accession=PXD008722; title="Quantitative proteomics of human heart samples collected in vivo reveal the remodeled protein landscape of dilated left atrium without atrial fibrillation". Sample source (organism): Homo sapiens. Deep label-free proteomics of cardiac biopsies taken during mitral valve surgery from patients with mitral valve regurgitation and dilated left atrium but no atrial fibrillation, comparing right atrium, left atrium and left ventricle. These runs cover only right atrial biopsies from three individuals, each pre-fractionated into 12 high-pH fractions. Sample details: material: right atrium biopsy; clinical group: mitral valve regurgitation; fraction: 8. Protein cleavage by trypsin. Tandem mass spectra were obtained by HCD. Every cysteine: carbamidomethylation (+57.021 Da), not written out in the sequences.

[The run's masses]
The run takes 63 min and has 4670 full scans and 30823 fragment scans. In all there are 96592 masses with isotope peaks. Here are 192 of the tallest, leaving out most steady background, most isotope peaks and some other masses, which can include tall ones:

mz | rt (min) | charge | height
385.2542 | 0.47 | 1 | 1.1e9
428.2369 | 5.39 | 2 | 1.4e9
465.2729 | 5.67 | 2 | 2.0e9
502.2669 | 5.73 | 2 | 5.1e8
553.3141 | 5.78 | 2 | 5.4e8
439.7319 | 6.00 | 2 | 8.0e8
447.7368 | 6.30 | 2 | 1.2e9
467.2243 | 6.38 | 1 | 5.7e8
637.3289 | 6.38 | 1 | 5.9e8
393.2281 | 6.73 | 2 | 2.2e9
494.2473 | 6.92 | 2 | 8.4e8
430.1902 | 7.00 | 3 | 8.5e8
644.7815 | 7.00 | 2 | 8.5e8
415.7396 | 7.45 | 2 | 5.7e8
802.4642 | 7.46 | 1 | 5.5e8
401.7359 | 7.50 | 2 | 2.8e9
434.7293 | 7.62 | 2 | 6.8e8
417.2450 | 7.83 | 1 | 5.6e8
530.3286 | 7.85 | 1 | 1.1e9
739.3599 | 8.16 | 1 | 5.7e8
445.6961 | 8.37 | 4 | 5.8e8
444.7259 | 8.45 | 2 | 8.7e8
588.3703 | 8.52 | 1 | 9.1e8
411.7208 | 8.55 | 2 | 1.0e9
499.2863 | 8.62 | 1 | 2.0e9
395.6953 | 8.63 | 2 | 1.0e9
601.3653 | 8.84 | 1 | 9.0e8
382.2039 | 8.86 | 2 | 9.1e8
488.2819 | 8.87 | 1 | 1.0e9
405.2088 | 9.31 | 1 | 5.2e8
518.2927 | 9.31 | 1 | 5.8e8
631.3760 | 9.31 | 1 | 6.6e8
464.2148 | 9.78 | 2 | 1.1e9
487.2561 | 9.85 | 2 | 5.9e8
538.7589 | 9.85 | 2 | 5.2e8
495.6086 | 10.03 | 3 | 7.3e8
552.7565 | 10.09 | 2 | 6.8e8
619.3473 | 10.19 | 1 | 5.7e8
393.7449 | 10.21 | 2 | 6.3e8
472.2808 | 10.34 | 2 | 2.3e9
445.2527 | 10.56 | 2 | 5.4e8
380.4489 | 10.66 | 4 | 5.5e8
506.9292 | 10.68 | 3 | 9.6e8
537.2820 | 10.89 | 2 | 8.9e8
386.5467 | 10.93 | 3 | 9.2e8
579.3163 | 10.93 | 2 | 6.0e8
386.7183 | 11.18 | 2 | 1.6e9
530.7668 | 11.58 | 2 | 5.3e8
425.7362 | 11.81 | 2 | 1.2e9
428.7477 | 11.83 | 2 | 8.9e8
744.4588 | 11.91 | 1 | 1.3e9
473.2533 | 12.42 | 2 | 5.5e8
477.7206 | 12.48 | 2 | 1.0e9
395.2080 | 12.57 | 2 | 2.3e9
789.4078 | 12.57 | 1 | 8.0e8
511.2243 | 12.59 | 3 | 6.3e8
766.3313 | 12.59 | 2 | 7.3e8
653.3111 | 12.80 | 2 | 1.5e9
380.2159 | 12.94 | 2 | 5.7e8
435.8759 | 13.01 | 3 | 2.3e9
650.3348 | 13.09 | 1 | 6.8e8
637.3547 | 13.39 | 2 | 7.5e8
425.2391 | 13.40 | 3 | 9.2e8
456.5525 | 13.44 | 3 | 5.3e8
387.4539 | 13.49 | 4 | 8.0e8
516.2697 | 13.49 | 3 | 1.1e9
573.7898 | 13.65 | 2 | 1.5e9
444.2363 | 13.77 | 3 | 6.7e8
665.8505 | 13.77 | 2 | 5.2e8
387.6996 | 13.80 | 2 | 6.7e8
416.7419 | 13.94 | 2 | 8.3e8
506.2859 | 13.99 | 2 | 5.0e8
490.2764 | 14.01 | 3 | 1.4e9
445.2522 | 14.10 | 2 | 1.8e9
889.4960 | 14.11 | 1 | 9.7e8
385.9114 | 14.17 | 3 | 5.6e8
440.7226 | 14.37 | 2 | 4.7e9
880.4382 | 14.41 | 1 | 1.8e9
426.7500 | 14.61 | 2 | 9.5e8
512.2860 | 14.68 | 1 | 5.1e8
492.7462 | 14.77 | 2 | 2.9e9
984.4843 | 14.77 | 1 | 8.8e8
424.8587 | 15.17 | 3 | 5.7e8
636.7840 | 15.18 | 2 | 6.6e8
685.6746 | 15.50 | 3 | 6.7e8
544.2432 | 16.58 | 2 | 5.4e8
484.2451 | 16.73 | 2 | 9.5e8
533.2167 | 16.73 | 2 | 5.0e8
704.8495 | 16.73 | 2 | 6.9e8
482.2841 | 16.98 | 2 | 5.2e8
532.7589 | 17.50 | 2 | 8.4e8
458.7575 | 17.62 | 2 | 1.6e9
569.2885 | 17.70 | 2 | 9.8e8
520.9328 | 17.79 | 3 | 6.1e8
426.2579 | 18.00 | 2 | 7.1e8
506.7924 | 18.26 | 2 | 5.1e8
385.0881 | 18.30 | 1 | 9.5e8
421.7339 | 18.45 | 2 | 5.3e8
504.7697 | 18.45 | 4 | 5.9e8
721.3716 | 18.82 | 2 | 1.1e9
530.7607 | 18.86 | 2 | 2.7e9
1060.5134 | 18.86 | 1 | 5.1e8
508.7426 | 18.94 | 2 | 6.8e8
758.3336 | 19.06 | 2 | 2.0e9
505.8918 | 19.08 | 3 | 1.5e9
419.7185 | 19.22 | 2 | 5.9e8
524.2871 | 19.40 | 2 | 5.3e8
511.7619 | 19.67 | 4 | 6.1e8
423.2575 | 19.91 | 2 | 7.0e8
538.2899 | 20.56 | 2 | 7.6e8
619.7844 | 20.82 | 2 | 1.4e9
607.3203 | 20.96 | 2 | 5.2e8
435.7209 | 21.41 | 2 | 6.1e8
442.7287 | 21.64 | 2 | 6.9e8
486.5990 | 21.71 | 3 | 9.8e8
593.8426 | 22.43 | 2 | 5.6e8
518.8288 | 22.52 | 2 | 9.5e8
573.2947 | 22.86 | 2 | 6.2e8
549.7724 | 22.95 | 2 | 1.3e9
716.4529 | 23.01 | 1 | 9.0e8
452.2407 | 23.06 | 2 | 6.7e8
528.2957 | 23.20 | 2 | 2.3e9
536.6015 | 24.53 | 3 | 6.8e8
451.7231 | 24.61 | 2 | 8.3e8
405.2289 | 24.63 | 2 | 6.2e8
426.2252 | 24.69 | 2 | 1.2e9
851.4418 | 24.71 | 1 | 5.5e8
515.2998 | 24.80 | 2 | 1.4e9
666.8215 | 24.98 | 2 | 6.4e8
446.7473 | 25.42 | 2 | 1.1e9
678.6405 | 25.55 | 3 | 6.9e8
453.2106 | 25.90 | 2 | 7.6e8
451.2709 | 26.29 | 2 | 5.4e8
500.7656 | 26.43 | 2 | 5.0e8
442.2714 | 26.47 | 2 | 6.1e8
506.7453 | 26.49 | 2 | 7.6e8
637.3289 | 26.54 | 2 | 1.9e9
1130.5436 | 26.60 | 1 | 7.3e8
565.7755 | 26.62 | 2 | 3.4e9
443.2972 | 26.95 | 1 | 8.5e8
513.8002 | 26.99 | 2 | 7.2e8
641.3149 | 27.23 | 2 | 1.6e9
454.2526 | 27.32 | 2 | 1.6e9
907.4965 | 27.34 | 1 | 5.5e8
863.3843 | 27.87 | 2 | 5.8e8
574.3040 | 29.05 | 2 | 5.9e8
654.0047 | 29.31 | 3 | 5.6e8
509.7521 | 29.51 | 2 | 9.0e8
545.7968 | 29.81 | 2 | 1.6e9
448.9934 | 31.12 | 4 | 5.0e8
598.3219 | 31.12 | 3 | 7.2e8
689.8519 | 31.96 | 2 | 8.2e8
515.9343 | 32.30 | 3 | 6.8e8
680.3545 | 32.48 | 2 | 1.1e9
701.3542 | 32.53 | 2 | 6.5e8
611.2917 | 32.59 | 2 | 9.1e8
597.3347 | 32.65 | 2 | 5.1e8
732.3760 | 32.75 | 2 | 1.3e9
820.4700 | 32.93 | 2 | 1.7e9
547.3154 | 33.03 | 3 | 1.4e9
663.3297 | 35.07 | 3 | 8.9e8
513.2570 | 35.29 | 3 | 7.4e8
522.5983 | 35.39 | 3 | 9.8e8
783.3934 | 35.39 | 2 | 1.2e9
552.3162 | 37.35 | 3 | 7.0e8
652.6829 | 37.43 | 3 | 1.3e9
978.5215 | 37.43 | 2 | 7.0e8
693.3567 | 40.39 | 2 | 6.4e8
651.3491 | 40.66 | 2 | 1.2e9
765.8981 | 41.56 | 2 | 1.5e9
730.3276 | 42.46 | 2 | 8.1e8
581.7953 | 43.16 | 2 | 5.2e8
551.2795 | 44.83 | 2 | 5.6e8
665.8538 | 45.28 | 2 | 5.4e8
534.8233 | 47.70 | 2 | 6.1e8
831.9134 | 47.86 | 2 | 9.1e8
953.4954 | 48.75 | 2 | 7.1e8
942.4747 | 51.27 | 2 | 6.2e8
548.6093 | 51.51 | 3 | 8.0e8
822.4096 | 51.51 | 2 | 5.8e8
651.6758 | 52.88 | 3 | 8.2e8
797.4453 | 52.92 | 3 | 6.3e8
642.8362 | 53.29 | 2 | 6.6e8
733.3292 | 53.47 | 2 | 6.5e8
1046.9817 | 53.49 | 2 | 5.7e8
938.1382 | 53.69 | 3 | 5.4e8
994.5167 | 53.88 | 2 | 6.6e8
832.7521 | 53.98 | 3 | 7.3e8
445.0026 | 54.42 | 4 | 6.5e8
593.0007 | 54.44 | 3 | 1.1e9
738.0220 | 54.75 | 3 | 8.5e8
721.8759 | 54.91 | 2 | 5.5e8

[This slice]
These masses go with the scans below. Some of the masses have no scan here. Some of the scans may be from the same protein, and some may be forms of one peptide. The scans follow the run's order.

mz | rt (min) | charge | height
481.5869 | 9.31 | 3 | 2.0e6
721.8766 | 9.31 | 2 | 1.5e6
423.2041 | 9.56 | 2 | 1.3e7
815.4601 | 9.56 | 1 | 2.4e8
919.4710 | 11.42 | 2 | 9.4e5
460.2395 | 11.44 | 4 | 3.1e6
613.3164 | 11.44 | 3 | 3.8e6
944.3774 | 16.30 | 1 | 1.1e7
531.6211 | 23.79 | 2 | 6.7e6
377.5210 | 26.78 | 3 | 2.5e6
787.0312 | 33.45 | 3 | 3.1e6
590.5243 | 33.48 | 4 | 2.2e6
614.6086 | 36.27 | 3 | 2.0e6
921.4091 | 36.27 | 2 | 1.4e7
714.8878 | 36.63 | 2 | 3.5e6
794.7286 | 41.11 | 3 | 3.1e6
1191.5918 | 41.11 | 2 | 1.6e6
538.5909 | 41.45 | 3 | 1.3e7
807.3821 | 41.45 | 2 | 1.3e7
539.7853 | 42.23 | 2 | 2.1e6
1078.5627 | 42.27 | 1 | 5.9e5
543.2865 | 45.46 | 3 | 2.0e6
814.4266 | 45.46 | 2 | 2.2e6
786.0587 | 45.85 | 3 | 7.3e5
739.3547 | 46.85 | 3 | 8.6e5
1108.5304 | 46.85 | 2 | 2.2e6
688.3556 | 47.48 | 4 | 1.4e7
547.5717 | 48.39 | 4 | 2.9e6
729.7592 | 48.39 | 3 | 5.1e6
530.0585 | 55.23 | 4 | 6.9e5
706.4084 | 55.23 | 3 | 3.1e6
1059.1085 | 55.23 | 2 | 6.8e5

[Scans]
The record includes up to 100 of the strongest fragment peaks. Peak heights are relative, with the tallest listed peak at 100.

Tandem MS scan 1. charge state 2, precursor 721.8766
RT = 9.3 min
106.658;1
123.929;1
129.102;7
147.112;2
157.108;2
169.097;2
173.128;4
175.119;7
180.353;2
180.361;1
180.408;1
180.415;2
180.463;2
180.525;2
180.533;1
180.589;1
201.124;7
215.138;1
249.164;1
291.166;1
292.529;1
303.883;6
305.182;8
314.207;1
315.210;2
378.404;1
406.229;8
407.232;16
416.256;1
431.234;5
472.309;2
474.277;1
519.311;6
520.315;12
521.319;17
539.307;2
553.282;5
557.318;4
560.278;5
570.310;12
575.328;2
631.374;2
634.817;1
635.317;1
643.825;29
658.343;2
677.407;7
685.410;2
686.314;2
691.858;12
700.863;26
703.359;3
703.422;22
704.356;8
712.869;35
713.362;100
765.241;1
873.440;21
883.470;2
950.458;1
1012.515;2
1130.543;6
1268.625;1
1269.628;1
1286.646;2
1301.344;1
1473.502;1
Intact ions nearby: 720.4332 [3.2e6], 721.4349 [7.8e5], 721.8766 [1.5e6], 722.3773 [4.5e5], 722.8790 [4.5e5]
Marked peaks: 175.119 is y1 +R, 431.234 is y3 +QQ, 560.278 is y4 +E, 873.440 is y7 +ALE, 1130.543 is y10 +AAD, 1286.646 is y11 +R, 643.825 is y11 2+, 570.310 is b5, 883.470 is b8 +ALE, 1012.515 is b9 +E, 1268.625 is b11 +QQ, 634.817 is b11 2+, 157.108 is y1-H2O, 635.317 is y11-NH3 2+, 553.282 is b5-NH3, 712.869 is precursor-H2O 2+, 713.362 is precursor-NH3 2+, 1269.628 is b11 iso1
Ranking:
  RRAADALEEQQR: 0.99
From: Nuclear mitotic apparatus protein 1 (NUMA1, Q14980)

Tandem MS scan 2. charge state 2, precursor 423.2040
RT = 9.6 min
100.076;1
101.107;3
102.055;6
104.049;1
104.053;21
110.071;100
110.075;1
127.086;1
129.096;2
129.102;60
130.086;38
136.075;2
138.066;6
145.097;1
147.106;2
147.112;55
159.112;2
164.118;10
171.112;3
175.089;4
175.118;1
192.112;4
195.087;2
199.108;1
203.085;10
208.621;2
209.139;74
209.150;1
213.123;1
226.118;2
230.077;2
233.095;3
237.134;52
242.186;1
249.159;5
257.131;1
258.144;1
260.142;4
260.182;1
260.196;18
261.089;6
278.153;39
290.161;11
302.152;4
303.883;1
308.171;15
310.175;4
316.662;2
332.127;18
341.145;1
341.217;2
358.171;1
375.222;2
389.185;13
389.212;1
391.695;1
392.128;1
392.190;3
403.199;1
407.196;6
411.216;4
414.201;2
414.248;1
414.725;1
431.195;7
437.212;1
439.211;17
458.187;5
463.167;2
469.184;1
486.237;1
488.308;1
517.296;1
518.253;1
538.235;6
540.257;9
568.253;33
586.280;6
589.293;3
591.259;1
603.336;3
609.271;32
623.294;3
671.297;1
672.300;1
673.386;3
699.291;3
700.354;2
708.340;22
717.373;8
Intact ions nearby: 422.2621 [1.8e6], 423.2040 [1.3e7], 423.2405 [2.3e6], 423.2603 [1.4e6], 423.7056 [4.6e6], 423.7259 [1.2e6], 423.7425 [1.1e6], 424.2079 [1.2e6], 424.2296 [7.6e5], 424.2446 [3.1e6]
Marked peaks: 147.112 is y1 +K, 278.153 is y2 +M, 407.196 is y3 +E, 538.235 is y4 +M, 609.271 is y5 +A, 708.340 is y6 +V, 237.134 is b2 +HV, 308.171 is b3 +A, 439.211 is b4 +M, 568.253 is b5 +E, 699.291 is b6 +M, 129.102 is y1-H2O, 130.086 is y1-NH3, 260.142 is y2-H2O, 389.185 is y3-H2O, 591.259 is y5-H2O, 290.161 is b3-H2O, 341.145 is b6-H2O 2+, 209.139 is a2, 411.216 is a4, 540.257 is a5, 671.297 is a6, 414.201 is precursor-H2O 2+, 171.112 is int VA, 175.089 is int AM-CO, 203.085 is int AM, 233.095 is int ME-CO, 261.089 is int ME, 302.152 is int VAM, 332.127 is int AME, 392.128 is int MEM, 431.195 is int VAME, 463.167 is int AMEM, 101.107 is immonium K, 102.055 is immonium E, 104.053 is immonium M, 110.071 is immonium H
Ranking:
  HVAMEMK: 0.99
From: Adenylate cyclase type 5 (ADCY5, O95622) (or a close relative)

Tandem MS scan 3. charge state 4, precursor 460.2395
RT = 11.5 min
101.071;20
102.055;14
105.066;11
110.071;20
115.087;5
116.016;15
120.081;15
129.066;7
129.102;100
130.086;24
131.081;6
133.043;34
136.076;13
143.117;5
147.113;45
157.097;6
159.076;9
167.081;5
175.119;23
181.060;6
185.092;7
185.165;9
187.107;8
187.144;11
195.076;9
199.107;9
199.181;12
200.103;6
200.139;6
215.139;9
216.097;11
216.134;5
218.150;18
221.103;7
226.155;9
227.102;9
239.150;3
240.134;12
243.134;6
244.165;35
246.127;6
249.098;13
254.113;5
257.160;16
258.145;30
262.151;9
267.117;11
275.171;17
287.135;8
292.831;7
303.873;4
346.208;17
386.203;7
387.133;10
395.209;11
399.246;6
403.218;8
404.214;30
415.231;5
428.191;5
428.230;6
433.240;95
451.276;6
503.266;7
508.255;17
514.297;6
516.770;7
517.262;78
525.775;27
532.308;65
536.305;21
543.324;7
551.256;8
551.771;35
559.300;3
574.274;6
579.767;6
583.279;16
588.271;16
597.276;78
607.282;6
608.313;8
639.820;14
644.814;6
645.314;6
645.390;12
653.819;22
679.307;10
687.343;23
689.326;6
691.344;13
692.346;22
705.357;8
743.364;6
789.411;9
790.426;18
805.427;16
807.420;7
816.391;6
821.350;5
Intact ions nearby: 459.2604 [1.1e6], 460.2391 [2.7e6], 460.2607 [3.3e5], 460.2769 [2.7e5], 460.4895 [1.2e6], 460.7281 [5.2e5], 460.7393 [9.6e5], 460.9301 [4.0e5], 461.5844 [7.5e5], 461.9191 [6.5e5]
Marked peaks: 147.113 is y1 +K, 275.171 is y2 +Q, 346.208 is y3 +A, 433.240 is y4 +S, 532.308 is y5 +V, 645.390 is y6 +L, 805.427 is y7 +C, 403.218 is y7 2+, 399.246 is b3 +NRK, 536.305 is b4 +H, 807.420 is b7 +PSS, 404.214 is b7 2+, 517.262 is b9 2+ +PE, 597.276 is b10 2+ +C, 653.819 is b11 2+ +L, 129.102 is y1-H2O, 130.086 is y1-NH3, 257.160 is y2-H2O, 258.145 is y2-NH3, 415.231 is y4-H2O, 514.297 is y5-H2O, 789.411 is b7-H2O, 395.209 is b7-H2O 2+, 508.255 is b9-H2O 2+, 588.271 is b10-H2O 2+, 644.814 is b11-H2O 2+, 131.081 is int SA-CO, 157.097 is int PS-CO, 159.076 is int SA, 167.081 is int PS-H2O, 185.092 is int PS, 187.107 is int VS, 199.107 is int PE-CO, 200.103 is int AQ, 227.102 is int PE, 287.135 is int SAQ, 386.203 is int VSAQ, 387.133 is int PEC, 101.071 is immonium Q, 102.055 is immonium E, 110.071 is immonium H, 133.043 is immonium C(cam), 645.314 is b11-H2O 2+ iso1
Ranking:
  NRKHPSSPECLVSAQK: 0.99
From: Nuclear mitotic apparatus protein 1 (NUMA1, Q14980)

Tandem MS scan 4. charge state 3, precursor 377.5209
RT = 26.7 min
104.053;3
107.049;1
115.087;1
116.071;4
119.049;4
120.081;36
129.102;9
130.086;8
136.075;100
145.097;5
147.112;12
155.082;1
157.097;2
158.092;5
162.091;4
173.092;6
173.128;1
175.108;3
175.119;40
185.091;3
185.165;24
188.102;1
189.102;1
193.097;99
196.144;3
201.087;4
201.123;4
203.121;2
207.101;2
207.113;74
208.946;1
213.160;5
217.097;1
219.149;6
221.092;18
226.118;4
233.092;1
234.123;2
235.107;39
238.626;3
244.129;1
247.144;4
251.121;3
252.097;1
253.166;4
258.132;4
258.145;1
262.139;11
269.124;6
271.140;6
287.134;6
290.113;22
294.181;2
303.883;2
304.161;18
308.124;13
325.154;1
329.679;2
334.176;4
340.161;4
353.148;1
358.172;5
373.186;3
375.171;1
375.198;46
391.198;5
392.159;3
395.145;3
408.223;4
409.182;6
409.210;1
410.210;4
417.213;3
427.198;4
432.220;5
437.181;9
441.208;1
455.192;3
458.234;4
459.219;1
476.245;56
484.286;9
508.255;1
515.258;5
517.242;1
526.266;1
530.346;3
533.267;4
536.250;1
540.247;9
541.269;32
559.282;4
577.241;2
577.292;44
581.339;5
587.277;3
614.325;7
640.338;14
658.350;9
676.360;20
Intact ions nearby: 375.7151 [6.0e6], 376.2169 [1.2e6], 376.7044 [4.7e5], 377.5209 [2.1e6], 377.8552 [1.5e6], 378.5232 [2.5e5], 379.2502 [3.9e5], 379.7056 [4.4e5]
Marked peaks: 175.119 is y1 +R, 304.161 is y2 +E, 375.198 is y3 +A, 188.102 is y3 2+, 476.245 is y4 +T, 238.626 is y4 2+, 577.292 is y5 +T, 676.360 is y6 +V, 221.092 is b2 +GY, 308.124 is b3 +S, 455.192 is b4 +F, 158.092 is y1-NH3, 287.134 is y2-NH3, 358.172 is y3-NH3, 458.234 is y4-H2O, 459.219 is y4-NH3, 559.282 is y5-H2O, 658.350 is y6-H2O, 329.679 is y6-H2O 2+, 290.113 is b3-H2O, 437.181 is b4-H2O, 536.250 is b5-H2O, 193.097 is a2, 427.198 is a4, 145.097 is int TA-CO, 155.082 is int TA-H2O, 173.092 is int TA, 173.128 is int VT-CO, 201.087 is int AE, 201.123 is int VT, 207.113 is int SF-CO, 217.097 is int SF-H2O, 219.149 is int FV-CO, 235.107 is int SF, 247.144 is int FV, 334.176 is int SFV, 120.081 is immonium F, 136.075 is immonium Y
Ranking:
  GYSFVTTAER: 0.99
From: Actin, aortic smooth muscle (ACTA2, P62736) (or a close relative)

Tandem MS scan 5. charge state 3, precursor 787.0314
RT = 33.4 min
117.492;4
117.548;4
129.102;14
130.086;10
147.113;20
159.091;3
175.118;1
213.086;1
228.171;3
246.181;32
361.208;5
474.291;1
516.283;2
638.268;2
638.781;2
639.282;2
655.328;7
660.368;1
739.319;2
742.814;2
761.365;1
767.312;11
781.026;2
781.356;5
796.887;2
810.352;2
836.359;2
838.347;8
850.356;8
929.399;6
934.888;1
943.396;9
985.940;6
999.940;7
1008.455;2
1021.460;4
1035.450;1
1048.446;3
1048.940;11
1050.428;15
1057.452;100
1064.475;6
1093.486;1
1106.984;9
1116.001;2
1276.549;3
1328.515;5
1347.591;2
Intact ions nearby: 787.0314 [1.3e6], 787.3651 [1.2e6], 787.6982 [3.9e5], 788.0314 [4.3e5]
Marked peaks: 147.113 is y1 +K, 246.181 is y2 +V, 361.208 is y3 +D, 474.291 is y4 +L, 660.368 is y5 +W, 516.283 is y8 2+ +RSQ, 655.328 is y10 2+ +YD, 761.365 is y12 2+ +PD, 796.887 is y13 2+ +A, 638.268 is b5, 767.312 is b6 +E, 838.347 is b7 +A, 1050.428 is b9 +PD, 1328.515 is b11 +YD, 742.814 is b12 2+ +R, 850.356 is b14 2+ +SQ, 943.396 is b15 2+ +W, 999.940 is b16 2+ +L, 1057.452 is b17 2+ +D, 1106.984 is b18 2+ +V, 129.102 is y1-H2O, 130.086 is y1-NH3, 228.171 is y2-H2O, 934.888 is b15-NH3 2+, 1048.446 is b17-H2O 2+, 1048.940 is b17-NH3 2+, 739.319 is a6, 810.352 is a7, 781.026 is precursor-H2O 3+, 781.356 is precursor-NH3 3+, 213.086 is int PD, 159.091 is immonium W
Ranking:
  RYTCGEAPDYDRSQWLDVK: 0.99
From: Glutathione S-transferase Mu 3 (GSTM3, P21266)

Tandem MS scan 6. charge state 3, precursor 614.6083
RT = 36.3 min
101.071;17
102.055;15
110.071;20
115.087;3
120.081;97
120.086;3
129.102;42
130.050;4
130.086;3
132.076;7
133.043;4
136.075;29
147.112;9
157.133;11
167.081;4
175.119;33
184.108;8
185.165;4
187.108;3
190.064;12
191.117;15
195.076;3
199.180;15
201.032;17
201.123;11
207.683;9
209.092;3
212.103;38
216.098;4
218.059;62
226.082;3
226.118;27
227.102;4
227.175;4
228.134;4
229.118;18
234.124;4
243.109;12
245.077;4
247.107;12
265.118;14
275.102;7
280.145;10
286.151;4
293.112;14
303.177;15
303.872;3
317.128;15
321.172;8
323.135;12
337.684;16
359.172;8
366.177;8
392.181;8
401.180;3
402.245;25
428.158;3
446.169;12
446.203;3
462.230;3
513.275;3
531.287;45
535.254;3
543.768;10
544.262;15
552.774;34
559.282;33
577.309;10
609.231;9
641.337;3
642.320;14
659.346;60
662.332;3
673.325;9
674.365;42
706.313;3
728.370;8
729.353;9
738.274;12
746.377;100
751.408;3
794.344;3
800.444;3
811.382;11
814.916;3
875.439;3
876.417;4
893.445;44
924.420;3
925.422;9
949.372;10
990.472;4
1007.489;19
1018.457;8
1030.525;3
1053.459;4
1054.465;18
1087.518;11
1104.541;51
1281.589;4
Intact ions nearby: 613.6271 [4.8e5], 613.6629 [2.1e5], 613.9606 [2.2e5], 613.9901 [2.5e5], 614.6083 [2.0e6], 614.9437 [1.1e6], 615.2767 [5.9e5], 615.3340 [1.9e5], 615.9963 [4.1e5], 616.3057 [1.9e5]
Marked peaks: 175.119 is y1 +R, 303.177 is y2 +Q, 402.245 is y3 +V, 531.287 is y4 +E, 659.346 is y5 +Q, 746.377 is y6 +S, 893.445 is y7 +F, 1007.489 is y8 +N, 1104.541 is y9 +P, 552.774 is y9 2+, 218.059 is b2 +GC, 317.128 is b3 +V, 446.169 is b4 +E, 609.231 is b5 +Y, 738.274 is b6 +E, 949.372 is b8 +PN, 286.151 is y2-NH3, 513.275 is y4-H2O, 641.337 is y5-H2O, 642.320 is y5-NH3, 321.172 is y5-H2O 2+, 728.370 is y6-H2O, 729.353 is y6-NH3, 875.439 is y7-H2O, 876.417 is y7-NH3, 1087.518 is y9-NH3, 543.768 is y9-H2O 2+, 544.262 is y9-NH3 2+, 428.158 is b4-H2O, 190.064 is a2, 184.108 is int PN-CO, 201.123 is int VE-CO, 209.092 is int EP-H2O, 212.103 is int PN, 216.098 is int SQ, 227.102 is int EP, 228.134 is int VQ, 229.118 is int VE, 265.118 is int EY-CO, 275.102 is int EY-H2O, 293.112 is int EY, 359.172 is int PNF, 392.181 is int VEY, 446.203 is int PNFS, 101.071 is immonium Q, 102.055 is immonium E, 120.081 is immonium F, 133.043 is immonium C(cam), 136.075 is immonium Y
Ranking:
  GCVEYEPNFSQEVQR: 0.99
From: Glutathione hydrolase 5 proenzyme (GGT5, P36269)

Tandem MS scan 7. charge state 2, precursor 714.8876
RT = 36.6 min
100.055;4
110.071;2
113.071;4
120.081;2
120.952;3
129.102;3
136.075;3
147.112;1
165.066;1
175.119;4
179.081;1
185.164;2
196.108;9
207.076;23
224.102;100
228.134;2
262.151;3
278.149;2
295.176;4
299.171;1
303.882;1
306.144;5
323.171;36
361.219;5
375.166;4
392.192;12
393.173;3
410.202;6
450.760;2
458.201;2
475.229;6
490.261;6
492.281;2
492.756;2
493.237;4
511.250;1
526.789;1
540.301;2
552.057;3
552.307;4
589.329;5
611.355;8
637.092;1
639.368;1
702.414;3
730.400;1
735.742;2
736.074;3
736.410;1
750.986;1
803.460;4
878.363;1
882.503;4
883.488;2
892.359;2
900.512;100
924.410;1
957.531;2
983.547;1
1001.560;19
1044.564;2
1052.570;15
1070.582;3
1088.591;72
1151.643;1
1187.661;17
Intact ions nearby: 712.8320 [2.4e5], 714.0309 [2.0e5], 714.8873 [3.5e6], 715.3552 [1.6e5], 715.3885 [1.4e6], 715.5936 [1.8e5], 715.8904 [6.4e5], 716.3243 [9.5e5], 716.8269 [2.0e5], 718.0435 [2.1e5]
Marked peaks: no ion series assigned
Ranking: none found

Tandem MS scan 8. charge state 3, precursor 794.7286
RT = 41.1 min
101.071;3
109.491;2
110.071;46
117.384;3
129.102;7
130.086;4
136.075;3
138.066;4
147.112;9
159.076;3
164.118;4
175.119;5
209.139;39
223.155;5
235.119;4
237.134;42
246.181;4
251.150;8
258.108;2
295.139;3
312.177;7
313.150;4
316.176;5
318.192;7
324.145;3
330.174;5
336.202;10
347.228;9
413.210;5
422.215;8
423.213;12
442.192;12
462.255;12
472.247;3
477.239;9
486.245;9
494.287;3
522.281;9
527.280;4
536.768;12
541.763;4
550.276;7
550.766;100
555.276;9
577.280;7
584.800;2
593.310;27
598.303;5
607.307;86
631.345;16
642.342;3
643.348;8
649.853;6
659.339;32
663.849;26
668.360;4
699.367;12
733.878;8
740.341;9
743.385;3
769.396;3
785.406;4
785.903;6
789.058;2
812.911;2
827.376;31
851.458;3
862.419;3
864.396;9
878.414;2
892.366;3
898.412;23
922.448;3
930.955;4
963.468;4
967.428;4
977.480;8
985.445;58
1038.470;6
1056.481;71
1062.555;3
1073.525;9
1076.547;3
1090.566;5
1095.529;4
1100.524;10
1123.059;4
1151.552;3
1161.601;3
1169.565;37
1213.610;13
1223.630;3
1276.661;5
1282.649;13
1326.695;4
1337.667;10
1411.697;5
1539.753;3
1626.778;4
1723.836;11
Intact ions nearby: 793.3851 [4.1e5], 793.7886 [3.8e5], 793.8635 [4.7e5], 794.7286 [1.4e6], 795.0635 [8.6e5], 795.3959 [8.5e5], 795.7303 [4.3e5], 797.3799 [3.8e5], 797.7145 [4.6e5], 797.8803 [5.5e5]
Marked peaks: 147.112 is y1 +K, 246.181 is y2 +V, 347.228 is y3 +T, 462.255 is y4 +D, 577.280 is y5 +D, 740.341 is y6 +Y, 827.376 is y7 +S, 898.412 is y8 +A, 985.445 is y9 +S, 1056.481 is y10 +A, 1169.565 is y11 +L, 1282.649 is y12 +L, 1411.697 is y13 +E, 1539.753 is y14 +Q, 1626.778 is y15 +S, 1723.836 is y16 +P, 862.419 is y16 2+, 930.955 is y17 2+ +H, 1073.525 is y19 2+ +VW, 1123.059 is y20 2+ +V, 237.134 is b2 +HV, 336.202 is b3 +V, 522.281 is b4 +W, 659.339 is b5 +H, 330.174 is b5 2+, 422.215 is b7 2+ +PS, 486.245 is b8 2+ +Q, 1100.524 is b9 +E, 550.766 is b9 2+, 1213.610 is b10 +L, 607.307 is b10 2+, 1326.695 is b11 +L, 663.849 is b11 2+, 699.367 is b12 2+ +A, 129.102 is y1-H2O, 130.086 is y1-NH3, 967.428 is y9-H2O, 1038.470 is y10-H2O, 1151.552 is y11-H2O, 318.192 is b3-H2O, 413.210 is b7-H2O 2+, 477.239 is b8-H2O 2+, 541.763 is b9-H2O 2+, 598.303 is b10-H2O 2+, 733.878 is b13-H2O 2+, 769.396 is b14-H2O 2+, 812.911 is b15-H2O 2+, 209.139 is a2, 494.287 is a4, 631.345 is a5, 789.058 is precursor-NH3 3+, 159.076 is int AS, 235.119 is int HP, 258.108 is int QE, 295.139 is int PSQ-H2O, 313.150 is int PSQ, 324.145 is int WH, 423.213 is int VWH, 442.192 is int PSQE, 555.276 is int PSQEL, 668.360 is int PSQELL, 101.071 is immonium Q, 110.071 is immonium H, 136.075 is immonium Y
Ranking:
  HVVWHPSQELLASASYDDTVK: 0.99
From: Probable cytosolic iron-sulfur protein assembly protein CIAO1 (CIAO1, O76071)

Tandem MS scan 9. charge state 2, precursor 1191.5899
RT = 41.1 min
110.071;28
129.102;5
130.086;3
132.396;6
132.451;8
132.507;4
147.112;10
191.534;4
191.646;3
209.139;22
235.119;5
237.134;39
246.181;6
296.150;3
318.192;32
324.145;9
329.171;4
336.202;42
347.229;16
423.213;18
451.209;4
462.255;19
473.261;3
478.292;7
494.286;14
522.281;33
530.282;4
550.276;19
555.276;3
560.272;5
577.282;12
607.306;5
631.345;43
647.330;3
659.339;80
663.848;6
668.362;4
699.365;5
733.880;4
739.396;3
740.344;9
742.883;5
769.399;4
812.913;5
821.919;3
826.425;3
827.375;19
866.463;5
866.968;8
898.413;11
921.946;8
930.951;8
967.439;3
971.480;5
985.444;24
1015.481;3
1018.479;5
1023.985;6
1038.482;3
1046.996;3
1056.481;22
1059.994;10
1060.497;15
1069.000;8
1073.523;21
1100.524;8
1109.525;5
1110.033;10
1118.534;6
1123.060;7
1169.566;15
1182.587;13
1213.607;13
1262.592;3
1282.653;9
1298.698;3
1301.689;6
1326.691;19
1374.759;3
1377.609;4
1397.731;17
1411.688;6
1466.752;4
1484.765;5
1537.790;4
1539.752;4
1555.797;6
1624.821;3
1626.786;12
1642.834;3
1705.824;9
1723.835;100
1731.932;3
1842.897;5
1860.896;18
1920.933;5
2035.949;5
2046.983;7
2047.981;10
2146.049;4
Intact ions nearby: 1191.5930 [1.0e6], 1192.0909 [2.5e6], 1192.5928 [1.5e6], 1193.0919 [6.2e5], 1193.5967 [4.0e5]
The same neutral mass as scan 8, at another charge and at about the same time. Shared peaks include scan 8's y12, y13, y14, y15, y16, y17 2+, y19 2+ and y20 2+.
Marked peaks: 147.112 is y1 +K, 246.181 is y2 +V, 347.229 is y3 +T, 462.255 is y4 +D, 577.282 is y5 +D, 740.344 is y6 +Y, 827.375 is y7 +S, 898.413 is y8 +A, 985.444 is y9 +S, 1056.481 is y10 +A, 1169.566 is y11 +L, 1282.653 is y12 +L, 1411.688 is y13 +E, 1539.752 is y14 +Q, 1626.786 is y15 +S, 1723.835 is y16 +P, 1860.896 is y17 +H, 930.951 is y17 2+, 2046.983 is y18 +W, 1023.985 is y18 2+, 2146.049 is y19 +V, 1073.523 is y19 2+, 1123.060 is y20 2+ +V, 237.134 is b2 +HV, 336.202 is b3 +V, 522.281 is b4 +W, 659.339 is b5 +H, 971.480 is b8 +PSQ, 1100.524 is b9 +E, 1213.607 is b10 +L, 607.306 is b10 2+, 1326.691 is b11 +L, 663.848 is b11 2+, 1397.731 is b12 +A, 699.365 is b12 2+, 1484.765 is b13 +S, 742.883 is b13 2+, 1555.797 is b14 +A, 1642.834 is b15 +S, 821.919 is b15 2+, 1920.933 is b17 +YD, 2035.949 is b18 +D, 1018.479 is b18 2+, 1069.000 is b19 2+ +T, 1118.534 is b20 2+ +V, 129.102 is y1-H2O, 130.086 is y1-NH3, 967.439 is y9-H2O, 1705.824 is y16-H2O, 1842.897 is y17-H2O, 921.946 is y17-H2O 2+, 1015.481 is y18-NH3 2+, 318.192 is b3-H2O, 1466.752 is b13-H2O, 733.880 is b13-H2O 2+, 1537.790 is b14-H2O, 769.399 is b14-H2O 2+, 1624.821 is b15-H2O, 812.913 is b15-H2O 2+, 1059.994 is b19-H2O 2+, 1060.497 is b19-NH3 2+, 1109.525 is b20-H2O 2+, 209.139 is a2, 494.286 is a4, 631.345 is a5, 1298.698 is a11, 1182.587 is precursor-H2O 2+, 235.119 is int HP, 296.150 is int WH-CO, 324.145 is int WH, 423.213 is int VWH, 555.276 is int PSQEL, 668.362 is int PSQELL, 110.071 is immonium H, 1110.033 is b20-H2O 2+ iso1, 2047.981 is y18 iso1
Ranking:
  HVVWHPSQELLASASYDDTVK: 0.99
From: Probable cytosolic iron-sulfur protein assembly protein CIAO1 (CIAO1, O76071)

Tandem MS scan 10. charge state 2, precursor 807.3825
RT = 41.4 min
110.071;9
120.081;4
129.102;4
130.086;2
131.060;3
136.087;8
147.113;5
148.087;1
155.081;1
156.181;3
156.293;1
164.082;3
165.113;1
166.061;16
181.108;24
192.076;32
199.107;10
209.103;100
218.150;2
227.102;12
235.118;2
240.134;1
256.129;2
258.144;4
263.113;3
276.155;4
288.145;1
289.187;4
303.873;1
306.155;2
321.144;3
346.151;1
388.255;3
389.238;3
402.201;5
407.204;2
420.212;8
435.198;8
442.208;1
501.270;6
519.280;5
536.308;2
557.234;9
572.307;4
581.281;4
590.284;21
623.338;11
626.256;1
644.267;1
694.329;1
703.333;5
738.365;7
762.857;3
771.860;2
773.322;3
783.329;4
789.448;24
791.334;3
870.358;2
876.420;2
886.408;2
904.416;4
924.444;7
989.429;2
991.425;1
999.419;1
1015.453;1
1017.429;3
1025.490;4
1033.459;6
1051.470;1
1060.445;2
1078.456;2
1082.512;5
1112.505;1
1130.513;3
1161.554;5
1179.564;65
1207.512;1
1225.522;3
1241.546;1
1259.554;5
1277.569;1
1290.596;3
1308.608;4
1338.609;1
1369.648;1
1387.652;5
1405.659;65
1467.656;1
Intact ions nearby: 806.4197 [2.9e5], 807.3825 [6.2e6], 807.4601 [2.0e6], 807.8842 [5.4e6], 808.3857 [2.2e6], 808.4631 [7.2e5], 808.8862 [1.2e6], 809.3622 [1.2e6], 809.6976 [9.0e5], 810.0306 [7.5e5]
Marked peaks: 147.113 is y1 +K, 276.155 is y2 +E, 389.238 is y3 +L, 536.308 is y4 +F, 623.338 is y5 +S, 738.365 is y6 +D, 924.444 is y7 +W, 1025.490 is y8 +T, 1082.512 is y9 +G, 1179.564 is y10 +P, 590.284 is y10 2+, 1308.608 is y11 +E, 1405.659 is y12 +P, 703.333 is y12 2+, 771.860 is y13 2+ +H, 209.103 is b2 +AH, 306.155 is b3 +P, 435.198 is b4 +E, 991.425 is b9, 1078.456 is b10 +S, 1225.522 is b11 +F, 1338.609 is b12 +L, 1467.656 is b13 +E, 129.102 is y1-H2O, 130.086 is y1-NH3, 258.144 is y2-H2O, 519.280 is y4-NH3, 1161.554 is y10-H2O, 581.281 is y10-H2O 2+, 1290.596 is y11-H2O, 1387.652 is y12-H2O, 694.329 is y12-H2O 2+, 762.857 is y13-H2O 2+, 288.145 is b3-H2O, 1060.445 is b10-H2O, 1207.512 is b11-H2O, 181.108 is a2, 407.204 is a4, 155.081 is int PG, 199.107 is int PE-CO, 227.102 is int PE, 235.118 is int HP, 256.129 is int PGT, 442.208 is int PGTW, 557.234 is int PGTWD, 644.267 is int PGTWDS, 110.071 is immonium H, 120.081 is immonium F
Ranking:
  AHPEPGTWDSFLEK: 0.99
From: Sulfotransferase 1A3 (SULT1A3, P0DMM9)

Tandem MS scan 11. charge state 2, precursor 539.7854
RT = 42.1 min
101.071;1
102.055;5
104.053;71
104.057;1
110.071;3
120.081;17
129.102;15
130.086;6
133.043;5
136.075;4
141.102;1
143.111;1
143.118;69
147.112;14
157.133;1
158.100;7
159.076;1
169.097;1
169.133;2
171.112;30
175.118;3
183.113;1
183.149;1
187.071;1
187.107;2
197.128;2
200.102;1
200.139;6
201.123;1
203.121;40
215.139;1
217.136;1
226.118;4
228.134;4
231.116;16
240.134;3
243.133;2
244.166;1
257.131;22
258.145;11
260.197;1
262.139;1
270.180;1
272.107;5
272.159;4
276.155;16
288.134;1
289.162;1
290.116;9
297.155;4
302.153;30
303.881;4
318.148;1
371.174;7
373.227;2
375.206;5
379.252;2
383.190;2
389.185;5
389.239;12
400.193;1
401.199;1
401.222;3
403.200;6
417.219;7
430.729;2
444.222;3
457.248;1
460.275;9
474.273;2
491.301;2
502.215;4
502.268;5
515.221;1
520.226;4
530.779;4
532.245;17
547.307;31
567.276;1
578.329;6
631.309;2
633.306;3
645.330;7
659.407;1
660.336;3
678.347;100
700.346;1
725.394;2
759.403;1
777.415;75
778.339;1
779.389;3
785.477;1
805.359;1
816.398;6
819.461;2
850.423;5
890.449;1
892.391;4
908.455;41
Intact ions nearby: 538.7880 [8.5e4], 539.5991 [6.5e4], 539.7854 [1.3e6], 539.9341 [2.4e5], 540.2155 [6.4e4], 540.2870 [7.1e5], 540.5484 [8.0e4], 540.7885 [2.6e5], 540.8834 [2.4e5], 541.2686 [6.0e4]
Marked peaks: 147.112 is y1 +K, 276.155 is y2 +E, 389.239 is y3 +I, 460.275 is y4 +A, 547.307 is y5 +S, 678.347 is y6 +M, 777.415 is y7 +V, 908.455 is y8 +M, 171.112 is b2 +GL, 302.153 is b3 +M, 401.222 is b4 +V, 129.102 is y1-H2O, 130.086 is y1-NH3, 258.145 is y2-H2O, 660.336 is y6-H2O, 759.403 is y7-H2O, 890.449 is y8-H2O, 502.268 is y9-H2O 2+, 143.118 is a2, 373.227 is a4, 530.779 is precursor-H2O 2+, 159.076 is int SA, 203.121 is int MV-CO, 215.139 is int IE-CO, 231.116 is int MV, 243.133 is int IE, 272.107 is int MSA-H2O, 272.159 is int SAI, 290.116 is int MSA, 318.148 is int VMS, 389.185 is int VMSA, 403.200 is int MSAI, 102.055 is immonium E, 104.053 is immonium M
Ranking:
  GLMVMSAIEK: 0.99
From: Iron-sulfur cluster transfer protein NUBPL (NUBPL, Q8TB37)

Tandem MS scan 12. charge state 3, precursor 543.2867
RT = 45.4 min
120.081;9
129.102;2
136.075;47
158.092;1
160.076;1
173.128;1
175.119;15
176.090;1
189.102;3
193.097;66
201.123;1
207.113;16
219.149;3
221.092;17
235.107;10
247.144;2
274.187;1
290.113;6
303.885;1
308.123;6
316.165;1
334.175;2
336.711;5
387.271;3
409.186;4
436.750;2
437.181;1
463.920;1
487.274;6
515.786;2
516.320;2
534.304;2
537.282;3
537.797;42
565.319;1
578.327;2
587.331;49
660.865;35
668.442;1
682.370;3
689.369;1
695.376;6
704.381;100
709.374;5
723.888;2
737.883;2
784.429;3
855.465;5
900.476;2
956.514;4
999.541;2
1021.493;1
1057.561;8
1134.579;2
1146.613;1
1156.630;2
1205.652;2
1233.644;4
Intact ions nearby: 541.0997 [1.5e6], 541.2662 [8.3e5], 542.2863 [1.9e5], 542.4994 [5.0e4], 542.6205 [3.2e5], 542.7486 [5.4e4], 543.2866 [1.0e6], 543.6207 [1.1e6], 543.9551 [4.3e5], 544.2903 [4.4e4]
Relative to scan 4, the neutral mass is about 497.30 Da heavier. Shared peaks include scan 4's b2, b3 and y1. Moved by the same mass, divided by the ion's charge: scan 4's y3 2+ to 436.750 (y7 2+ here), y4 2+ to 487.274 (y8 2+ here).
Marked peaks: 175.119 is y1 +R, 274.187 is y2 +V, 387.271 is y3 +I, 336.711 is y5 2+ +RE, 436.750 is y7 2+ +AE, 487.274 is y8 2+ +T, 537.797 is y9 2+ +T, 587.331 is y10 2+ +V, 660.865 is y11 2+ +F, 704.381 is y12 2+ +S, 221.092 is b2 +GY, 308.123 is b3 +S, 158.092 is y1-NH3, 784.429 is y6-NH3, 855.465 is y7-NH3, 956.514 is y8-NH3, 1057.561 is y9-NH3, 1156.630 is y10-NH3, 578.327 is y10-H2O 2+, 695.376 is y12-H2O 2+, 290.113 is b3-H2O, 437.181 is b4-H2O, 193.097 is a2, 537.282 is precursor-H2O 3+, 173.128 is int VT-CO, 201.123 is int VT, 207.113 is int SF-CO, 219.149 is int FV-CO, 235.107 is int SF, 247.144 is int FV, 316.165 is int SFV-H2O, 334.175 is int SFV, 120.081 is immonium F, 136.075 is immonium Y
Ranking:
  GYSFVTTAEREIVR: 0.99
From: Actin, aortic smooth muscle (ACTA2, P62736) (or a close relative)

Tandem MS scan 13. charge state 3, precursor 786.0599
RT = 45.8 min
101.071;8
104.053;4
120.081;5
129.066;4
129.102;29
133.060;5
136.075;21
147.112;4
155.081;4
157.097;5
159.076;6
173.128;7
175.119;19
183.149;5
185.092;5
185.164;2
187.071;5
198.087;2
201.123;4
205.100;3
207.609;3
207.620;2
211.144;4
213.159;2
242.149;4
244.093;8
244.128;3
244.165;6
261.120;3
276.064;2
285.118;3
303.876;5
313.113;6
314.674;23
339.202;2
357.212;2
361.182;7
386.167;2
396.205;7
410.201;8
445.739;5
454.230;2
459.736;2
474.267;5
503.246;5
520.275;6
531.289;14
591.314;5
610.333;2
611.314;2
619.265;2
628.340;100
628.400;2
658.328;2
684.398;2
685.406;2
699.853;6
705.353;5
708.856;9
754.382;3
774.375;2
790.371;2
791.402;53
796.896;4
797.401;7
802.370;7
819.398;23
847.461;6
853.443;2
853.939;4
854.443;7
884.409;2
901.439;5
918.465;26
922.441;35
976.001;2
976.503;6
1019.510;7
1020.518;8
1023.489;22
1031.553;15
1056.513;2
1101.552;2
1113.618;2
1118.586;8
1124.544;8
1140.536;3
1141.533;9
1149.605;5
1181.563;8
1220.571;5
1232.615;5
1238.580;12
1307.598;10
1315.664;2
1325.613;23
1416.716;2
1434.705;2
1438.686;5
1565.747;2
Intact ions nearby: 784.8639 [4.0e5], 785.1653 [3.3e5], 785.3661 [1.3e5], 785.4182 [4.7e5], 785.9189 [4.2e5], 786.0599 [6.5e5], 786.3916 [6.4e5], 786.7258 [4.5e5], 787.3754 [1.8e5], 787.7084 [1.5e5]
Marked peaks: 175.119 is y1 +R, 361.182 is y3 +AD, 474.267 is y4 +I, 531.289 is y5 +G, 628.340 is y6 +P, 314.674 is y6 2+, 791.402 is y7 +Y, 396.205 is y7 2+, 922.441 is y8 +M, 1023.489 is y9 +T, 1124.544 is y10 +T, 1181.563 is y11 +G, 1238.580 is y12 +G, 1325.613 is y13 +S, 1438.686 is y14 +L, 244.128 is b2 +KD, 357.212 is b3 +L, 520.275 is b4 +Y, 591.314 is b5 +A, 705.353 is b6 +N, 819.398 is b7 +N, 410.201 is b7 2+, 918.465 is b8 +V, 459.736 is b8 2+, 1031.553 is b9 +L, 1118.586 is b10 +S, 1232.615 is b12 +GG, 1565.747 is b15 +TTM, 610.333 is y6-H2O, 611.314 is y6-NH3, 774.375 is y7-NH3, 1220.571 is y12-H2O, 1307.598 is y13-H2O, 339.202 is b3-H2O, 503.246 is b4-NH3, 802.370 is b7-NH3, 901.439 is b8-NH3, 1101.552 is b10-NH3, 1315.664 is b13-H2O, 658.328 is b13-H2O 2+, 1416.716 is b14-H2O, 708.856 is b14-H2O 2+, 155.081 is int PG, 159.076 is int GT, 173.128 is int LS-CO, 185.164 is int VL-CO, 187.071 is int AD, 201.123 is int LS, 213.159 is int VL, 242.149 is int GIA, 454.230 is int PGIAD, 104.053 is immonium M, 136.075 is immonium Y
Ranking:
  KDLYANNVLSGGTTMYPGIADR: 0.99
From: Actin, aortic smooth muscle (ACTA2, P62736) (or a close relative)

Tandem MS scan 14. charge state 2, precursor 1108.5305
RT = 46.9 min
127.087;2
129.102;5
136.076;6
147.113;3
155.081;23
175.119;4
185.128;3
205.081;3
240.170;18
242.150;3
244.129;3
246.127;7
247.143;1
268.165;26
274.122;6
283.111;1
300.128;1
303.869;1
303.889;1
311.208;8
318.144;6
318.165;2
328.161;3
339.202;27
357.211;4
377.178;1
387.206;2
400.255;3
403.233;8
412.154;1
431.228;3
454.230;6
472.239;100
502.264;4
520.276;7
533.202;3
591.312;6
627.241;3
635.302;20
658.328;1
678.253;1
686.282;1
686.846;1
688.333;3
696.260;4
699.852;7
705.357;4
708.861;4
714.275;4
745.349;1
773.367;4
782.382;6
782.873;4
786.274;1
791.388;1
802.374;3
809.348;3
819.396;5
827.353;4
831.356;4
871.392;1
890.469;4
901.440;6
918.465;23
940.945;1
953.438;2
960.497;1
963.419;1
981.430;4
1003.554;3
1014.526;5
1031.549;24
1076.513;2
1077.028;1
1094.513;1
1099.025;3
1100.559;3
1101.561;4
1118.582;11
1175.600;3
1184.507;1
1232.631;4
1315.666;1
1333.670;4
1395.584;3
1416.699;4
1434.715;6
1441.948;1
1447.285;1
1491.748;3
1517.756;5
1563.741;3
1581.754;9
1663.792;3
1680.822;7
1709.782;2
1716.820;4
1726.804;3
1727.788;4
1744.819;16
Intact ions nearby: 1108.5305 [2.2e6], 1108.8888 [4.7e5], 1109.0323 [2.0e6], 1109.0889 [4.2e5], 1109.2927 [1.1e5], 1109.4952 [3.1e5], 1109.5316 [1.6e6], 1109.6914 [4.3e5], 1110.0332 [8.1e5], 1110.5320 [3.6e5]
Compared with scan 13, the neutral mass is about 140.11 Da lighter. Recurring here: that scan's b4, b5, b6, b7, b8, b9, b10 and b12.
Marked peaks: 205.081 is y2 +AD, 318.165 is y3 +I, 472.239 is y5 +PG, 635.302 is y6 +Y, 244.129 is b2 +KD, 357.211 is b3 +L, 520.276 is b4 +Y, 591.312 is b5 +A, 705.357 is b6 +N, 819.396 is b7 +N, 918.465 is b8 +V, 1031.549 is b9 +L, 1118.582 is b10 +S, 1175.600 is b11 +G, 1232.631 is b12 +G, 1333.670 is b13 +T, 1434.715 is b14 +T, 1581.754 is b15 +M(+15.99), 791.388 is b15 2+, 1744.819 is b16 +Y, 454.230 is y5-H2O, 339.202 is b3-H2O, 502.264 is b4-H2O, 688.333 is b6-NH3, 802.374 is b7-NH3, 901.440 is b8-NH3, 1014.526 is b9-NH3, 1101.561 is b10-NH3, 1315.666 is b13-H2O, 658.328 is b13-H2O 2+, 1416.699 is b14-H2O, 708.861 is b14-H2O 2+, 1517.756 is b15-CH4SO, 1563.741 is b15-H2O, 782.382 is b15-H2O 2+, 782.873 is b15-NH3 2+, 1680.822 is b16-CH4SO, 1726.804 is b16-H2O, 1727.788 is b16-NH3, 940.945 is b18-H2O 2+, 890.469 is a8, 1003.554 is a9, 1716.820 is a16, 127.087 is int PG-CO, 155.081 is int PG, 185.128 is int IA, 242.150 is int GIA, 268.165 is int PGI, 300.128 is int ANN, 318.144 is int YPG, 328.161 is int NNV, 412.154 is int TM(+15.99)Y, 431.228 is int YPGI, 136.076 is immonium Y
Ranking:
  KDLYANNVLSGGTTM(+15.99)YPGIAD: 0.99
From: Actin, aortic smooth muscle (ACTA2, P62736) (or a close relative)

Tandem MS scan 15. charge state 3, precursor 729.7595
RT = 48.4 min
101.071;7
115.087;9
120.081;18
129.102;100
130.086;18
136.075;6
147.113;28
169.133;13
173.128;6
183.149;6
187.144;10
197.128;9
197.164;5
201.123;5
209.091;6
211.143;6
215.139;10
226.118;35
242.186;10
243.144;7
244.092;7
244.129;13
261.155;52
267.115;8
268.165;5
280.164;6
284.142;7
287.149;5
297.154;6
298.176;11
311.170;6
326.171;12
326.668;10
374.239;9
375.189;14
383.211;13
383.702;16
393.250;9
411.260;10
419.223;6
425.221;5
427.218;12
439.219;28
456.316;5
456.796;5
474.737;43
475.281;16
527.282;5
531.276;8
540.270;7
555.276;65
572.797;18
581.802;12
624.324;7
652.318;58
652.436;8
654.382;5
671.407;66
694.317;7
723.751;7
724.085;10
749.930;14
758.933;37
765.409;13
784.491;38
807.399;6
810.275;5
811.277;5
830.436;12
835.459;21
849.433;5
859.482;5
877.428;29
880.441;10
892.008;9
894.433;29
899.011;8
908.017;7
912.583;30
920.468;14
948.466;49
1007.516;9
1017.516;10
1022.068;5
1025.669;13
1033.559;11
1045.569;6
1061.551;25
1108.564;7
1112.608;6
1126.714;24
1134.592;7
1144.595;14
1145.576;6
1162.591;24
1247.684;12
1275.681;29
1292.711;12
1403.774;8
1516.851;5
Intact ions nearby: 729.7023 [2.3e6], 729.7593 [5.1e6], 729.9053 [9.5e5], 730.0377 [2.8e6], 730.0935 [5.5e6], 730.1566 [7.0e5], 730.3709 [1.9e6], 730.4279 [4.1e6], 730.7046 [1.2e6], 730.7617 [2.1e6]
Marked peaks: 147.113 is y1 +K, 261.155 is y2 +N, 374.239 is y3 +I, 475.281 is y4 +T, 671.407 is y6 +PV, 784.491 is y7 +L, 912.583 is y8 +K, 456.796 is y8 2+, 1025.669 is y9 +L, 1126.714 is y10 +T, 652.318 is b6, 375.189 is b7 2+ +P, 877.428 is b8 +Q, 439.219 is b8 2+, 948.466 is b9 +A, 474.737 is b9 2+, 1061.551 is b10 +L, 531.276 is b10 2+, 1162.591 is b11 +T, 581.802 is b11 2+, 1275.681 is b12 +L, 1403.774 is b13 +K, 1516.851 is b14 +L, 758.933 is b14 2+, 129.102 is y1-H2O, 130.086 is y1-NH3, 243.144 is y2-H2O, 244.129 is y2-NH3, 654.382 is y6-NH3, 287.149 is b2-NH3, 1144.595 is b11-H2O, 1145.576 is b11-NH3, 572.797 is b11-H2O 2+, 749.930 is b14-H2O 2+, 899.011 is b17-NH3 2+, 624.324 is a6, 849.433 is a8, 920.468 is a9, 1033.559 is a10, 1247.684 is a12, 723.751 is precursor-H2O 3+, 724.085 is precursor-NH3 3+, 169.133 is int PV-CO, 173.128 is int VT-CO, 183.149 is int LP-CO, 187.144 is int LT-CO, 197.128 is int PV, 201.123 is int VT, 211.143 is int LP, 215.139 is int LT, 226.118 is int PQ, 242.186 is int LK, 280.164 is int PVT-H2O, 297.154 is int APQ, 298.176 is int PVT, 411.260 is int LPVT, 456.316 is int LTLK, 101.071 is immonium Q, 120.081 is immonium F, 136.075 is immonium Y
Ranking:
  FRYGGAPQALTLKLPVTINK: 0.99
From: AP-2 complex subunit alpha-1 (AP2A1, O95782)

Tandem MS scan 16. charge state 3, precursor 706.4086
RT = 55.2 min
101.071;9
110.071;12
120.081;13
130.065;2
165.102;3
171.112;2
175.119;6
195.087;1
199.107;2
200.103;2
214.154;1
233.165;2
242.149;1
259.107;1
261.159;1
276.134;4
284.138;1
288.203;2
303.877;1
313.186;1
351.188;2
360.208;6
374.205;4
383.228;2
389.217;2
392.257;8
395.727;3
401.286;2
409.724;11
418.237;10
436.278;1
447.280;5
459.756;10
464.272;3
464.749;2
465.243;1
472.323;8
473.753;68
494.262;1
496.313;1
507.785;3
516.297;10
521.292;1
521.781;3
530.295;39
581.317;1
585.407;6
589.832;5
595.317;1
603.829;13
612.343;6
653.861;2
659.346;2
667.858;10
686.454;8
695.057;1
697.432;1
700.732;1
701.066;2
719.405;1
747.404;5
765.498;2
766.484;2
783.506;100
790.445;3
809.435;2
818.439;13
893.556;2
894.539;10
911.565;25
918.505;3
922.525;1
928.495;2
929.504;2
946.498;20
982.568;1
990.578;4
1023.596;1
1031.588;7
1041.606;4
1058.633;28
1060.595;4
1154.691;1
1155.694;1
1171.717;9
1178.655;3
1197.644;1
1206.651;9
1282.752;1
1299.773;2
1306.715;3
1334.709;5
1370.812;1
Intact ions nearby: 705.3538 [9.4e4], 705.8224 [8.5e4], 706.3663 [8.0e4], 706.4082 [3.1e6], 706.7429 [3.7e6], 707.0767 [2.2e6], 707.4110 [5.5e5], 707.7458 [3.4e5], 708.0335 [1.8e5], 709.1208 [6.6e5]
Marked peaks: 175.119 is y1 +R, 288.203 is y2 +L, 401.286 is y3 +L, 472.323 is y4 +A, 585.407 is y5 +I, 686.454 is y6 +T, 783.506 is y7 +P, 392.257 is y7 2+, 911.565 is y8 +Q, 1058.633 is y9 +F, 1171.717 is y10 +L, 1299.773 is y11 +Q, 1370.812 is y12 +A, 990.578 is y17 2+, 195.087 is b2 +HG, 351.188 is b3 +R, 464.272 is b4 +L, 747.404 is b6 +PW, 374.205 is b6 2+, 818.439 is b7 +A, 409.724 is b7 2+, 946.498 is b8 +Q, 473.753 is b8 2+, 530.295 is b9 2+ +L, 1206.651 is b10 +F, 603.829 is b10 2+, 1334.709 is b11 +Q, 667.858 is b11 2+, 765.498 is y7-H2O, 766.484 is y7-NH3, 893.556 is y8-H2O, 894.539 is y8-NH3, 447.280 is y8-H2O 2+, 1041.606 is y9-NH3, 1154.691 is y10-NH3, 1282.752 is y11-NH3, 928.495 is b8-H2O, 464.749 is b8-H2O 2+, 465.243 is b8-NH3 2+, 521.292 is b9-H2O 2+, 521.781 is b9-NH3 2+, 595.317 is b10-NH3 2+, 659.346 is b11-NH3 2+, 436.278 is a4, 719.405 is a6, 790.445 is a7, 918.505 is a8, 1178.655 is a10, 1306.715 is a11, 700.732 is precursor-NH3 3+, 171.112 is int PT-CO, 199.107 is int PT, 200.103 is int AQ, 214.154 is int QL-CO, 233.165 is int LF-CO, 242.149 is int QL, 261.159 is int LF, 276.134 is int FQ, 284.138 is int PW, 313.186 is int AQL, 383.228 is int PTIA, 389.217 is int QLF, 496.313 is int PTIAL, 101.071 is immonium Q, 110.071 is immonium H, 120.081 is immonium F, 701.066 is precursor-NH3 3+ iso1, 1155.694 is y10-NH3 iso1
Ranking:
  HGRLPWAQLFQPTIALLR: 0.99
From: Glutathione hydrolase 5 proenzyme (GGT5, P36269)

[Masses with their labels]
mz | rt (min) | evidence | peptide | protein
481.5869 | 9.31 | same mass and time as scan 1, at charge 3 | RRAADALEEQQR | NUMA1
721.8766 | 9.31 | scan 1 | RRAADALEEQQR | NUMA1
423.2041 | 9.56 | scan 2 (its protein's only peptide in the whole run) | HVAMEMK | ADCY5 (or a close relative) (rests on one peptide)
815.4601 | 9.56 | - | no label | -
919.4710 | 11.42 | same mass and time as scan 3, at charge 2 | NRKHPSSPECLVSAQK | NUMA1
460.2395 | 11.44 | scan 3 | NRKHPSSPECLVSAQK | NUMA1
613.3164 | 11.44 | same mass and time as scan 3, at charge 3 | NRKHPSSPECLVSAQK | NUMA1
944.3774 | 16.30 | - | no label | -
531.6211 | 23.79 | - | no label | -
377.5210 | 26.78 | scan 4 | GYSFVTTAER | ACTA2 (or a close relative)
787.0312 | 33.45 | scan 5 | RYTCGEAPDYDRSQWLDVK | GSTM3
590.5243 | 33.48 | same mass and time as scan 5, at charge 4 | RYTCGEAPDYDRSQWLDVK | GSTM3
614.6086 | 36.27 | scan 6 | GCVEYEPNFSQEVQR | GGT5
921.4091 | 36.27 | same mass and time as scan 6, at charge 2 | GCVEYEPNFSQEVQR | GGT5
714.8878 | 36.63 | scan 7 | no label | -
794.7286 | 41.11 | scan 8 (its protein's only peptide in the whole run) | HVVWHPSQELLASASYDDTVK | CIAO1 (rests on one peptide)
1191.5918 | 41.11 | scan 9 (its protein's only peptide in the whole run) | HVVWHPSQELLASASYDDTVK | CIAO1 (rests on one peptide)
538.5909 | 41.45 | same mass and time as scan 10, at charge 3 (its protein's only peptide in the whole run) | AHPEPGTWDSFLEK | SULT1A3 (rests on one peptide)
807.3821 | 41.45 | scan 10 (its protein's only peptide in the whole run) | AHPEPGTWDSFLEK | SULT1A3 (rests on one peptide)
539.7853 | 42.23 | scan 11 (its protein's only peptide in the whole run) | GLMVMSAIEK | NUBPL (rests on one peptide)
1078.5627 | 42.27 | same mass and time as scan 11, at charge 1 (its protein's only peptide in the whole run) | GLMVMSAIEK | NUBPL (rests on one peptide)
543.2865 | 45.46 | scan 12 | GYSFVTTAEREIVR | ACTA2 (or a close relative)
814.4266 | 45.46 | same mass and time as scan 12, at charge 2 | GYSFVTTAEREIVR | ACTA2 (or a close relative)
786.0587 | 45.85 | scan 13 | KDLYANNVLSGGTTMYPGIADR | ACTA2 (or a close relative)
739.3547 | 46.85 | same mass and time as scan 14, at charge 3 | KDLYANNVLSGGTTM(+15.99)YPGIAD | ACTA2 (or a close relative)
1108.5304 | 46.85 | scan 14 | KDLYANNVLSGGTTM(+15.99)YPGIAD | ACTA2 (or a close relative)
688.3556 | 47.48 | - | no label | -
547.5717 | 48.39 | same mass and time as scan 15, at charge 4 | FRYGGAPQALTLKLPVTINK | AP2A1
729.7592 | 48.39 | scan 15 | FRYGGAPQALTLKLPVTINK | AP2A1
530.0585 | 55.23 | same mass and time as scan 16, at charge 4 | HGRLPWAQLFQPTIALLR | GGT5
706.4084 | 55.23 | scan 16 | HGRLPWAQLFQPTIALLR | GGT5
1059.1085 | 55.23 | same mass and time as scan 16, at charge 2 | HGRLPWAQLFQPTIALLR | GGT5

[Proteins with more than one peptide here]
- Scans 1 and 3: 2 peptides of Nuclear mitotic apparatus protein 1 (NUMA1, Q14980). These scans cover residues 71-86 and 723-734 of its 2115 residues.
- Scans 4, 12, 13 and 14: 4 peptides of Actin, aortic smooth muscle (ACTA2, P62736). These scans cover residues 199-212 and 293-314 of its 377 residues. Each could also come from a close relative.
- Scans 6 and 16: 2 peptides of Glutathione hydrolase 5 proenzyme (GGT5, P36269). These scans cover residues 154-171 and 528-542 of its 586 residues.